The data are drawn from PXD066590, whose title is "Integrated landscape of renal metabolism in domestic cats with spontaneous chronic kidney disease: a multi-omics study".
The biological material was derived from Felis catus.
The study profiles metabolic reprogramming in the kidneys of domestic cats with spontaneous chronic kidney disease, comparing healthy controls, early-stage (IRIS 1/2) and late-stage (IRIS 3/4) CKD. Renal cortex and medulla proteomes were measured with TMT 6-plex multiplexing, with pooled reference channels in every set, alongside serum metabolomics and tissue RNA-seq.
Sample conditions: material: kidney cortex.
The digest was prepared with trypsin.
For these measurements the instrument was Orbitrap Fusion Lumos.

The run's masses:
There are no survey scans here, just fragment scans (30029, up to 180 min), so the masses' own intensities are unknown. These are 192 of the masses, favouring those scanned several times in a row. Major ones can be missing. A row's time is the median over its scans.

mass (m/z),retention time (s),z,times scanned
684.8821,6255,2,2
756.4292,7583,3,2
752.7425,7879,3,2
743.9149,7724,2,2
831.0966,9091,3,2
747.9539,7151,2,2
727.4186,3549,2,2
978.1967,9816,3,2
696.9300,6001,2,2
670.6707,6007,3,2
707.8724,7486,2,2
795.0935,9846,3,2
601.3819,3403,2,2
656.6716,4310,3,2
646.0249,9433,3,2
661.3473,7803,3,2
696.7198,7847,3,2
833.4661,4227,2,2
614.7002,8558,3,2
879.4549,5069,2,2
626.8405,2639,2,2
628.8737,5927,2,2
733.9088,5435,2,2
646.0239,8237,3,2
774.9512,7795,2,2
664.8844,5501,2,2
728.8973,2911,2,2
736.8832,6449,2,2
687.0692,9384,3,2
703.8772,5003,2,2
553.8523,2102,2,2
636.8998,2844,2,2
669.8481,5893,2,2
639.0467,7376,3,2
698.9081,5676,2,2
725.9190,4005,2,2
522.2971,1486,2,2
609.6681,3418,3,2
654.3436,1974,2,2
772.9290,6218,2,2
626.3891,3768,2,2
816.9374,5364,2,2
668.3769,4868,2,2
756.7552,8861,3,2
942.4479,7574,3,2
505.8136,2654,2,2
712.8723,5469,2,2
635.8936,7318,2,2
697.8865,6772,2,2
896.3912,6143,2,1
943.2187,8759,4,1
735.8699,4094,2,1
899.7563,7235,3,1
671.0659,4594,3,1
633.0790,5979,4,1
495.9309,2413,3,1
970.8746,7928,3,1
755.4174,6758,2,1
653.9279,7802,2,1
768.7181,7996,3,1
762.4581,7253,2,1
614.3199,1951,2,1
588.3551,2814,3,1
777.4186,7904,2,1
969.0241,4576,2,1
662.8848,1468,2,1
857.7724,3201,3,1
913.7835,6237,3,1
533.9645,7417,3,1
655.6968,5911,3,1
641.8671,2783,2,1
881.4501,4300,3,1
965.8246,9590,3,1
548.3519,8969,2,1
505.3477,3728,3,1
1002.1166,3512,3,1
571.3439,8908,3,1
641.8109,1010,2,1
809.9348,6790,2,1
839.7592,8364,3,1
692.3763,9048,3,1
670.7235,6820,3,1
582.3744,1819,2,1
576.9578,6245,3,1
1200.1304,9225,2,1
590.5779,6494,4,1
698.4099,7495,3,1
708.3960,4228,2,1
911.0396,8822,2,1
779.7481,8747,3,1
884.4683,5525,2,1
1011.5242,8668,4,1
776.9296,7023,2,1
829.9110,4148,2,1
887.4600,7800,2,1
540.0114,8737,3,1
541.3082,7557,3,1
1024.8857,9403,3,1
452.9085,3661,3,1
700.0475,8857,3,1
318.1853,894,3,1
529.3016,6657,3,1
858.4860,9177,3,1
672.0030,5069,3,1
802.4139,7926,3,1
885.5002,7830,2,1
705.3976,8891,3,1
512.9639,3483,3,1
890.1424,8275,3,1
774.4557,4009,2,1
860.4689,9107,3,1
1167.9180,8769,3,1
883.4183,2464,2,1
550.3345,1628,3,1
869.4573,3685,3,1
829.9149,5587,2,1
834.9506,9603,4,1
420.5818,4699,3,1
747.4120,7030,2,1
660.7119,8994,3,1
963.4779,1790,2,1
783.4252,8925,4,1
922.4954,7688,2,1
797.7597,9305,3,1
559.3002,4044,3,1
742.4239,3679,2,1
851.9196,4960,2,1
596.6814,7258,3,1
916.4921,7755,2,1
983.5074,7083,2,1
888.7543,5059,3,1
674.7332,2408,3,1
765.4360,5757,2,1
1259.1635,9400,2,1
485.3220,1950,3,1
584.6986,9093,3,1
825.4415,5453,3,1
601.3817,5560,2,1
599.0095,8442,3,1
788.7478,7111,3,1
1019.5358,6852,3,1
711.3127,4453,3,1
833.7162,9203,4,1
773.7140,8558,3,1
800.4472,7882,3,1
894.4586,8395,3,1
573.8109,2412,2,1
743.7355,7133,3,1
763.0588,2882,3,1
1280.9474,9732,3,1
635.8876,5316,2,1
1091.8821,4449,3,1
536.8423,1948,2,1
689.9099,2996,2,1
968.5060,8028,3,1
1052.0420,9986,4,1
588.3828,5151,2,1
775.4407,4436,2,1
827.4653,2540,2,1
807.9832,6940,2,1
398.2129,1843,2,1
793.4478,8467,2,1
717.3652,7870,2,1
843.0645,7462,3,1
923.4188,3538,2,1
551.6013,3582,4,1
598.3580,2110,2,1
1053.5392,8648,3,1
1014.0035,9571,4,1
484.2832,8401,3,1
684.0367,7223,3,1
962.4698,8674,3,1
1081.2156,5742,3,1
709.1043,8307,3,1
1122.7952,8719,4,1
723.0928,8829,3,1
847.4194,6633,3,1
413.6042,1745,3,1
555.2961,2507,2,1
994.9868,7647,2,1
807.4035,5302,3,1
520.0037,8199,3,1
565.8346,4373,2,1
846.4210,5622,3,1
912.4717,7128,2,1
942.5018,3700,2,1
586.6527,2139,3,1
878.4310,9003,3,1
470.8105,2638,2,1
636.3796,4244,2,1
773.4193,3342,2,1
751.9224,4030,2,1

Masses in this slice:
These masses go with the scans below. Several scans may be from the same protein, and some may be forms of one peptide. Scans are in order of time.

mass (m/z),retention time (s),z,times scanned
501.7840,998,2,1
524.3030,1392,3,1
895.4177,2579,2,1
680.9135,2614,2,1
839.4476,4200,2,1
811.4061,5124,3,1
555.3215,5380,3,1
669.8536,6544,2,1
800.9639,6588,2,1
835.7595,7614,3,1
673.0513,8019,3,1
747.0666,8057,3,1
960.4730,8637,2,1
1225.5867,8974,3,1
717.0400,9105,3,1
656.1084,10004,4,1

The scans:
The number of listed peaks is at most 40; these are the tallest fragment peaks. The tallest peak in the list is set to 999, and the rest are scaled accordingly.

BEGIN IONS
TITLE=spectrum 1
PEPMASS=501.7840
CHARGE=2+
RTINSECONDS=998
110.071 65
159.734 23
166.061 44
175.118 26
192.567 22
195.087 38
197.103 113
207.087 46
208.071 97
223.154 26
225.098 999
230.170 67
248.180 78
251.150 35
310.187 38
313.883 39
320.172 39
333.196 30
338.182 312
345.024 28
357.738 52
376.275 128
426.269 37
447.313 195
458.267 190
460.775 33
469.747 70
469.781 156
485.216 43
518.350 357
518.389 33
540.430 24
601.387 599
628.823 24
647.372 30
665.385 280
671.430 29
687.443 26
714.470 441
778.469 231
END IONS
Sequence: SHIM[Oxidation]AAK[TMT6plex] (0.99)
Peak identities: 225.10 -> b2; 601.39 -> y4-CH4SO; 714.47 -> y5-CH4SO; 518.35 -> y3; 338.18 -> b3; 665.39 -> y4; 778.47 -> y5; 447.31 -> y2; 458.27 -> y6++; 469.78 -> precursor-CH4SO++; 376.28 -> y1; 197.10 -> a2; 230.17 -> tag ion; 110.07 -> Imm-H; 207.09 -> b2-H2O; 485.22 -> b4; 320.17 -> b3-H2O; 310.19 -> a3; 426.27 -> y6-CH4SO++; 251.15 -> HI internal; 647.37 -> y4-H2O; 333.20 -> y4++; 223.15 -> HI-CO internal

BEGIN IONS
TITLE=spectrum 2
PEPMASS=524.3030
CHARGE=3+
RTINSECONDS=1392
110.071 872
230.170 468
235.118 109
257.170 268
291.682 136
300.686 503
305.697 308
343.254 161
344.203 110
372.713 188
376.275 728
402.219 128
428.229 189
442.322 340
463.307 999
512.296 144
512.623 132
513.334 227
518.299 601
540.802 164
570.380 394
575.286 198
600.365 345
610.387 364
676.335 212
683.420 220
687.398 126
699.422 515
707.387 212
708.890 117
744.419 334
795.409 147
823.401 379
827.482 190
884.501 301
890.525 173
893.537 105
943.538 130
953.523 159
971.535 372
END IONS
Sequence: [TMT6plex]-LVQEQGSHSK[TMT6plex] (0.99)
Peak identities: 463.31 -> y2; 110.07 -> Imm-H; 376.28 -> y1; 518.30 -> precursor-H2O+++; 699.42 -> b4; 300.69 -> y3++; 230.17 -> tag ion; 570.38 -> b3; 971.54 -> b7; 600.37 -> y3; 442.32 -> b2; 744.42 -> y5; 884.50 -> b6; 827.48 -> b5; 428.23 -> y6-NH3++; 372.71 -> y5++; 343.25 -> b1; 953.52 -> b7-H2O; 291.68 -> y3-H2O++; 943.54 -> a7; 687.40 -> y4; 344.20 -> y4++

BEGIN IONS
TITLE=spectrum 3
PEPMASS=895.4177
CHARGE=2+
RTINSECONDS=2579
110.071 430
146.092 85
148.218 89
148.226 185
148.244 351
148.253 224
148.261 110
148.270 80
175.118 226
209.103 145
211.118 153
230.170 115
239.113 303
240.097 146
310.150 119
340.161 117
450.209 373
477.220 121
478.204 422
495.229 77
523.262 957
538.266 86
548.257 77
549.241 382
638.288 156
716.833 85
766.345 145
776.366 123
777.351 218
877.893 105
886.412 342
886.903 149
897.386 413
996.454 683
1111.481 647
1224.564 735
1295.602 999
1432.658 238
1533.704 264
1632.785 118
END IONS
Sequence: QQTHALDVMQDSFNR (0.99)
Peak identities: 1295.60 -> y11; 523.26 -> y4; 1224.56 -> y10; 996.45 -> y8; 1111.48 -> y9; 110.07 -> Imm-H; 478.20 -> b4-NH3; 897.39 -> y7; 549.24 -> b5-NH3; 886.41 -> precursor-H2O++; 239.11 -> b2-H2O; 1533.70 -> y13; 1432.66 -> y12; 175.12 -> y1; 777.35 -> b7-NH3; 638.29 -> y5; 886.90 -> precursor-NH3++; 240.10 -> b2-NH3; 209.10 -> HA internal; 766.35 -> y6; 776.37 -> b7-H2O; 477.22 -> b4-H2O; 310.15 -> THA internal; 340.16 -> b3-H2O; 716.83 -> y12++; 495.23 -> b4; 548.26 -> b5-H2O

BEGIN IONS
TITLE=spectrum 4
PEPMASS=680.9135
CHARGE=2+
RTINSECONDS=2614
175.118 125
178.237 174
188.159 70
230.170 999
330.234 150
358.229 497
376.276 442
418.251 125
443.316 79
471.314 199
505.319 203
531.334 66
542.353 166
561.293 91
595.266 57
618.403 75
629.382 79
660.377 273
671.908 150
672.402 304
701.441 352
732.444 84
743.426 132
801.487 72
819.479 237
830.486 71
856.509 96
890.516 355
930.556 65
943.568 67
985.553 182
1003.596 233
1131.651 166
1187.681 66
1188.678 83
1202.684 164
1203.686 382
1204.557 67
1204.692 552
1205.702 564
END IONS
Sequence: [TMT6plex]-QIASNLEK[TMT6plex] (0.99)
Peak identities: 230.17 -> tag ion; 358.23 -> b1; 376.28 -> y1; 890.52 -> y6; 672.40 -> precursor-NH3++; 819.48 -> y5; 1003.60 -> y7; 505.32 -> y2; 471.31 -> b2; 985.55 -> b7; 542.35 -> b3; 330.23 -> a1; 671.91 -> precursor-H2O++; 743.43 -> b5; 856.51 -> b6; 732.44 -> y4; 629.38 -> b4; 443.32 -> a2; 618.40 -> y3

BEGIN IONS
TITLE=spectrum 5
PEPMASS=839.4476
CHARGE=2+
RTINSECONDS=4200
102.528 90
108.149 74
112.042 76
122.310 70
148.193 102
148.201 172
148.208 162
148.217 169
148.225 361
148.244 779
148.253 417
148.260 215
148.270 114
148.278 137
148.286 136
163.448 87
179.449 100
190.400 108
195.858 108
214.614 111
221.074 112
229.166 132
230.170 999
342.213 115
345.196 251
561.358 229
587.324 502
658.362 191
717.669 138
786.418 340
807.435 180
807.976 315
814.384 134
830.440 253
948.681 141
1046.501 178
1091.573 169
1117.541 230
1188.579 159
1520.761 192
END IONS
Sequence: [TMT6plex]-DLEAQMEAANK[TMT6plex] (0.99)
Peak identities: 230.17 -> tag ion; 587.32 -> b3; 786.42 -> b5; 830.44 -> precursor-H2O++; 345.20 -> b1; 1117.54 -> b8; 561.36 -> y3; 658.36 -> b4; 1046.50 -> b7; 1091.57 -> y8; 1188.58 -> b9

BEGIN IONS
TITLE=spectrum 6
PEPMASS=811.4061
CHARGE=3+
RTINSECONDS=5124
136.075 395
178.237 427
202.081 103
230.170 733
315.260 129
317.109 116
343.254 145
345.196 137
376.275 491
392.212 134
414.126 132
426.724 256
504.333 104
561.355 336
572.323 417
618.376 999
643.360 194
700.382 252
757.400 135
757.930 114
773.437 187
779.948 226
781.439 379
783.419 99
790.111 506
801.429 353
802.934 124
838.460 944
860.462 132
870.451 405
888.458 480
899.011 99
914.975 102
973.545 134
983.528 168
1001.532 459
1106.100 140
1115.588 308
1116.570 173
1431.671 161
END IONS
Sequence: [TMT6plex]-IGGDAGTSLNSNDYGYGGQK[TMT6plex] (0.99)
Peak identities: 618.38 -> y4; 838.46 -> y6; 230.17 -> tag ion; 376.28 -> y1; 888.46 -> b8; 572.32 -> b4; 870.45 -> b8-H2O; 136.08 -> Imm-Y; 781.44 -> y5; 801.43 -> b7; 561.36 -> y3; 1115.59 -> b10; 700.38 -> b6; 643.36 -> b5; 773.44 -> a7; 983.53 -> b9-H2O; 343.25 -> b1; 860.46 -> a8; 315.26 -> a1; 317.11 -> SND internal; 504.33 -> y2; 202.08 -> NS internal; 783.42 -> b7-H2O

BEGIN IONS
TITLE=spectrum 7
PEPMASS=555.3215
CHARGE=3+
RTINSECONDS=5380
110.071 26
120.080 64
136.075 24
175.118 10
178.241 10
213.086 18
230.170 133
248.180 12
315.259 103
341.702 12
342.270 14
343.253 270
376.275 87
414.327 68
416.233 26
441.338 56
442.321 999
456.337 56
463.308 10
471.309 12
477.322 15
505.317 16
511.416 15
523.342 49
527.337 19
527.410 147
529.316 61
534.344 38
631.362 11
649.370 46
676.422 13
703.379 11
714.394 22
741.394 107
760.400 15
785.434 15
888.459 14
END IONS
Sequence: no peptide assigned

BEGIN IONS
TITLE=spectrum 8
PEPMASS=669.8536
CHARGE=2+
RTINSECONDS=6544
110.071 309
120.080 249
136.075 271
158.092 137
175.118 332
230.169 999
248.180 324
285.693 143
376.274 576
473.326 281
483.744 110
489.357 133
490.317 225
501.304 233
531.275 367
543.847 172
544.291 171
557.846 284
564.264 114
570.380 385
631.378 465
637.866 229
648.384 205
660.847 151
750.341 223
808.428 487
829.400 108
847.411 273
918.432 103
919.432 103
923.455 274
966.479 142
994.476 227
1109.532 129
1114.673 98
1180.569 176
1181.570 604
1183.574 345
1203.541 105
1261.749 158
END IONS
Sequence: [TMT6plex]-WDQSTFLGR (0.99)
Peak identities: 230.17 -> tag ion; 808.43 -> y7; 531.28 -> b2; 175.12 -> y1; 923.46 -> y8; 847.41 -> b5; 120.08 -> Imm-F; 994.48 -> b6; 660.85 -> precursor-H2O++; 966.48 -> a6; 158.09 -> y1-NH3; 829.40 -> b5-H2O

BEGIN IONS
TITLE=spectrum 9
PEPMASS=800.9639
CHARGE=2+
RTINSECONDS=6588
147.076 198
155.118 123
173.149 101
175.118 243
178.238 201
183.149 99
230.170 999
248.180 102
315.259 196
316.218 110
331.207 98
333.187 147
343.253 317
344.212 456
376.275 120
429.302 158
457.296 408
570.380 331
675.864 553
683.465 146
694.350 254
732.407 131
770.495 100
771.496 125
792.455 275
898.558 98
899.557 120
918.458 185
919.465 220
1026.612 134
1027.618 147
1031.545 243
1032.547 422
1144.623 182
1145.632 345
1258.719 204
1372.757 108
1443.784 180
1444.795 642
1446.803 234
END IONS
Sequence: [TMT6plex]-NLLLSGAQLEASR (0.99)
Peak identities: 230.17 -> tag ion; 344.21 -> b1; 457.30 -> b2; 570.38 -> b3; 792.46 -> precursor-NH3++; 175.12 -> y1; 1031.55 -> y10; 918.46 -> y9; 1144.62 -> y11; 429.30 -> a2; 1027.62 -> b8 isotope; 333.19 -> y3; 683.47 -> b4; 1026.61 -> b8; 316.22 -> a1; 770.50 -> b5; 898.56 -> b7

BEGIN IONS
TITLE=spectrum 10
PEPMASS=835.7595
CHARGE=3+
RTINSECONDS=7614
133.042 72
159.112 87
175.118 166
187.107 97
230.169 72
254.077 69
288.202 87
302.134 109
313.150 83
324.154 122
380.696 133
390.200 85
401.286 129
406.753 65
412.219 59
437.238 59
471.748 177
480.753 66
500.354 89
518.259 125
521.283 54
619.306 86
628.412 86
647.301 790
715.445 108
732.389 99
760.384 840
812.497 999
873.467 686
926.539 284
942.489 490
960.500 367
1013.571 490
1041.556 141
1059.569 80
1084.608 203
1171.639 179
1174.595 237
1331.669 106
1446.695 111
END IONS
Sequence: [TMT6plex]-C[Carbamidomethyl]QEILSVDC[Carbamidomethyl]SASNPSQVLLR (0.99)
Peak identities: 812.50 -> y7; 760.38 -> b4; 647.30 -> b3; 873.47 -> b5; 1013.57 -> y9; 942.49 -> b6-H2O; 960.50 -> b6; 926.54 -> y8; 1174.60 -> b8; 1084.61 -> y10; 1171.64 -> y11; 175.12 -> y1; 1041.56 -> b7-H2O; 401.29 -> y3; 518.26 -> b2; 1446.70 -> y13; 302.13 -> SVD internal; 715.45 -> y6; 1331.67 -> y12; 732.39 -> a4; 187.11 -> SV internal; 500.35 -> y4; 159.11 -> SV-CO internal; 288.20 -> y2; 619.31 -> a3; 628.41 -> y5; 390.20 -> b1; 313.15 -> PSQ internal; 1059.57 -> b7; 133.04 -> Imm-C(cam); 230.17 -> tag ion; 406.75 -> y7++; 412.22 -> PSQV internal

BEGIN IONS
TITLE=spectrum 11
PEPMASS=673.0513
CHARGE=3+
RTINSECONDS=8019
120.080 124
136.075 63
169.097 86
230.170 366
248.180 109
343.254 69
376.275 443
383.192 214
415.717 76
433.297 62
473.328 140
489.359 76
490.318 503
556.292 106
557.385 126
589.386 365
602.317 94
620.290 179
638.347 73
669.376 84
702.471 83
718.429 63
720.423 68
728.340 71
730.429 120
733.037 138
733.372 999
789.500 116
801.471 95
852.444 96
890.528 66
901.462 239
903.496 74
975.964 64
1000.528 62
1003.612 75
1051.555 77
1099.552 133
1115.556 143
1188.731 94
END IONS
Sequence: [TMT6plex]-M[Oxidation]QDLPAVDLSLVNK[TMT6plex] (0.99)
Peak identities: 733.37 -> b4; 490.32 -> y2; 376.28 -> y1; 230.17 -> tag ion; 589.39 -> y3; 901.46 -> b6; 383.19 -> PAVD internal; 620.29 -> b3; 1115.56 -> b8; 789.50 -> y5; 556.29 -> b3-CH4SO; 169.10 -> PA internal; 669.38 -> b4-CH4SO; 702.47 -> y4; 1051.56 -> b8-CH4SO; 1000.53 -> b7

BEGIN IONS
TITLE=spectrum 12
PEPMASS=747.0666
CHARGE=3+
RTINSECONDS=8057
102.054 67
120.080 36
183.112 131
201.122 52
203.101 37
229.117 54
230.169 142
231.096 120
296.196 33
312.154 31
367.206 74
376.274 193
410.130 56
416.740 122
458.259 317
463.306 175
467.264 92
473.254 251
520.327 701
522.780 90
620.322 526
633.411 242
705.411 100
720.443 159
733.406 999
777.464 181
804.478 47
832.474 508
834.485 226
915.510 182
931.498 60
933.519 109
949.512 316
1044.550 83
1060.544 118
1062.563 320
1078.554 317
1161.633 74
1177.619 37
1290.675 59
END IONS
Sequence: no peptide assigned

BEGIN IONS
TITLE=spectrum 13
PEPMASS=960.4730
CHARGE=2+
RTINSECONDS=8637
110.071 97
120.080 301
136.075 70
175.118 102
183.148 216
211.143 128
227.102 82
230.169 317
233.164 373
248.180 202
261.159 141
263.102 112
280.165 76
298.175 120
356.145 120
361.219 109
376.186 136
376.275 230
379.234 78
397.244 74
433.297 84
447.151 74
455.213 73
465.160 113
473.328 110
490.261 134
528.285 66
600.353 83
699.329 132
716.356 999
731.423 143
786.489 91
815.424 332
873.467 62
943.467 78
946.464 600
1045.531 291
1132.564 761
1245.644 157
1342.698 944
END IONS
Sequence: LFDSDPISVMVPEEVSR (0.99)
Peak identities: 716.36 -> y6; 1342.70 -> y12; 1132.56 -> y10; 946.46 -> y8; 233.16 -> a2; 815.42 -> y7; 120.08 -> Imm-F; 1045.53 -> y9; 183.15 -> PI-CO internal; 1245.64 -> y11; 261.16 -> b2; 376.19 -> b3; 490.26 -> y4; 699.33 -> y6-NH3; 211.14 -> PI internal; 356.15 -> PEE internal; 298.18 -> PIS internal; 465.16 -> FDSD internal; 263.10 -> FD internal; 361.22 -> y3; 175.12 -> y1; 227.10 -> PE internal; 280.17 -> PIS-H2O internal; 397.24 -> PISV internal; 455.21 -> VPEE internal; 528.29 -> PISVM internal

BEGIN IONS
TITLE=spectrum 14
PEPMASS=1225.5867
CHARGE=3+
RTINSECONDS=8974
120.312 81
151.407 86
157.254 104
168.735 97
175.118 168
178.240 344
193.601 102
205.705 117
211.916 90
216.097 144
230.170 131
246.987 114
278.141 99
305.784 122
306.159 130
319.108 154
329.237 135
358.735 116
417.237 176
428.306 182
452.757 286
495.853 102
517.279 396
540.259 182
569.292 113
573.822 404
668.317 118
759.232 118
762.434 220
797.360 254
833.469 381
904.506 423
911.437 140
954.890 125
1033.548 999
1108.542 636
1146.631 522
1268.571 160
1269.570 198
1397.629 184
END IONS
Sequence: [TMT6plex]-VVYGGGAAEISC[Carbamidomethyl]ALAVSQEADQC[Carbamidomethyl]PTLEQYAMR with an M+1 precursor (0.75); or [TMT6plex]-VVYGGGAAEISC[Carbamidomethyl]ALAVSQEADQ[Deamidated]C[Carbamidomethyl]PTLEQYAMR (0.10)
Either deamidation, or the instrument picked a heavier isotope.
Peak identities (first sequence): 1033.55 -> b9; 1108.54 -> y9; 1146.63 -> b10; 904.51 -> b8; 833.47 -> b7; 797.36 -> y6; 762.43 -> b6; 1269.57 -> y10 isotope; 540.26 -> y4; 428.31 -> b2; 175.12 -> y1; 1268.57 -> y10; 319.11 -> SC[Carbamidomethyl]A internal; 216.10 -> SQ internal; 329.24 -> b1; 230.17 -> tag ion; 306.16 -> y2; 668.32 -> y5; 569.29 -> PTLEQ internal

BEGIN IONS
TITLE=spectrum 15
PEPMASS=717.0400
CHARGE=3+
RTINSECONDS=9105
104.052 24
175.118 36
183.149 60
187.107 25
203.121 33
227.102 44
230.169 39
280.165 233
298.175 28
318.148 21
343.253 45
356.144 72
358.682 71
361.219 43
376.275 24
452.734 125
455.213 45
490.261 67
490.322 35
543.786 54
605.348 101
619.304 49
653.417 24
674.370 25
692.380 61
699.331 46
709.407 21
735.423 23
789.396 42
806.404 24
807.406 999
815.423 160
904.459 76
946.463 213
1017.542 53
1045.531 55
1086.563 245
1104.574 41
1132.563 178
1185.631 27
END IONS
Against scan 13, the neutral mass is about 229.17 Da heavier. Shared peaks include that scan's y1, y3, y4, y7, y8, y9 and y10. Shifted by that mass: that scan's b2 to 490.32, b3 to 605.35.
Sequence: [TMT6plex]-LFDSDPISVMVPEEVSR (0.99)
Peak identities: 807.41 -> b5; 1086.56 -> b8-H2O; 280.17 -> PIS-H2O internal; 946.46 -> y8; 1132.56 -> y10; 815.42 -> y7; 605.35 -> b3; 904.46 -> b6; 356.14 -> PEE internal; 358.68 -> y6++; 490.26 -> y4; 692.38 -> b4; 1045.53 -> y9; 1017.54 -> b7; 619.30 -> y5; 699.33 -> y6-NH3; 343.25 -> b1; 455.21 -> VPEE internal; 227.10 -> PE internal; 361.22 -> y3; 789.40 -> b5-H2O; 1104.57 -> b8; 230.17 -> tag ion; 175.12 -> y1; 490.32 -> b2; 298.18 -> PIS internal; 1185.63 -> b9-H2O; 674.37 -> b4-H2O; 187.11 -> SV internal; 104.05 -> Imm-M; 318.15 -> SVM internal

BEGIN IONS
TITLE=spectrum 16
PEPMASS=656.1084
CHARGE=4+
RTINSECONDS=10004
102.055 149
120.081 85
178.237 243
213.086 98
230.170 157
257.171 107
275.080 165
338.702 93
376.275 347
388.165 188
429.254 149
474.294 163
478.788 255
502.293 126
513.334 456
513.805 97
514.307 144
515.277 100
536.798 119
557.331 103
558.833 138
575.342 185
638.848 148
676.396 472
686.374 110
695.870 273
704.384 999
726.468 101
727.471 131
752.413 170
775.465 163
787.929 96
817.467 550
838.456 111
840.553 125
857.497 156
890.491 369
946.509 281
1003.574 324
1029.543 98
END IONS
Sequence: [TMT6plex]-MLTELETAINC[Carbamidomethyl]LIDVYHK[TMT6plex] (0.99)
Peak identities: 704.38 -> b4; 817.47 -> b5; 676.40 -> y3; 513.33 -> y2; 890.49 -> y5; 376.28 -> y1; 1003.57 -> y6; 946.51 -> b6; 695.87 -> y9++; 388.17 -> INC[Carbamidomethyl] internal; 575.34 -> b3; 752.41 -> y10++; 275.08 -> NC[Carbamidomethyl] internal; 474.29 -> b2; 775.47 -> y4; 230.17 -> tag ion; 102.06 -> Imm-E; 638.85 -> y8++; 558.83 -> y7++; 502.29 -> y6++; 838.46 -> y12++; 686.37 -> b4-H2O; 257.17 -> y2++; 557.33 -> b3-H2O; 1029.54 -> b7-H2O; 787.93 -> y11++; 338.70 -> y3++

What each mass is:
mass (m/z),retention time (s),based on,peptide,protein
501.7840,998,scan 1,SHIM[Oxidation]AAK[TMT6plex],CCT5
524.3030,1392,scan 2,[TMT6plex]-LVQEQGSHSK[TMT6plex],MYH10
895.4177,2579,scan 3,QQTHALDVMQDSFNR,CLU
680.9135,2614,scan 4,[TMT6plex]-QIASNLEK[TMT6plex],MYH10
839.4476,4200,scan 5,[TMT6plex]-DLEAQMEAANK[TMT6plex],MYH10
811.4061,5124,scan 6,[TMT6plex]-IGGDAGTSLNSNDYGYGGQK[TMT6plex],FUBP1
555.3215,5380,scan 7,no label,-
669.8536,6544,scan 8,[TMT6plex]-WDQSTFLGR,SFXN3
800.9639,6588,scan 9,[TMT6plex]-NLLLSGAQLEASR,SFXN3
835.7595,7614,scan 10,[TMT6plex]-C[Carbamidomethyl]QEILSVDC[Carbamidomethyl]SASNPSQVLLR,CLU
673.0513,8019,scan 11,[TMT6plex]-M[Oxidation]QDLPAVDLSLVNK[TMT6plex],KYNU
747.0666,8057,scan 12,no label,-
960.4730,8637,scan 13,LFDSDPISVMVPEEVSR,CLU
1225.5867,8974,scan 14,[TMT6plex]-VVYGGGAAEISC[Carbamidomethyl]ALAVSQEADQC[Carbamidomethyl]PTLEQYAMR with an M+1 precursor (uncertain),CCT5
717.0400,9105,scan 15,[TMT6plex]-LFDSDPISVMVPEEVSR,CLU
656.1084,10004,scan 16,[TMT6plex]-MLTELETAINC[Carbamidomethyl]LIDVYHK[TMT6plex],S100A8

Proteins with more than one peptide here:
- Scans 1 and 14: 2 peptides of T-complex protein 1 subunit epsilon (CCT5, A0ABI7YZ56). These scans cover residues 36-42 and 418-449 of its 541 residues.
- Scans 2, 4 and 5: 3 peptides of Myosin heavy chain 10 (MYH10, A0ABI7Z1Y0). These scans cover residues 553-562, 1462-1469 and 1649-1659 of its 2026 residues.
- Scans 3, 10, 13 and 15: 3 peptides of Clusterin (CLU, A0ABI7ZKA1). These scans cover residues 178-192, 314-333 and 418-434 of its 458 residues.
- Scans 8 and 9: 2 peptides of Sidoreflexin (SFXN3, A0ABI7WZG2). These scans cover residues 69-77 and 89-101 of its 375 residues.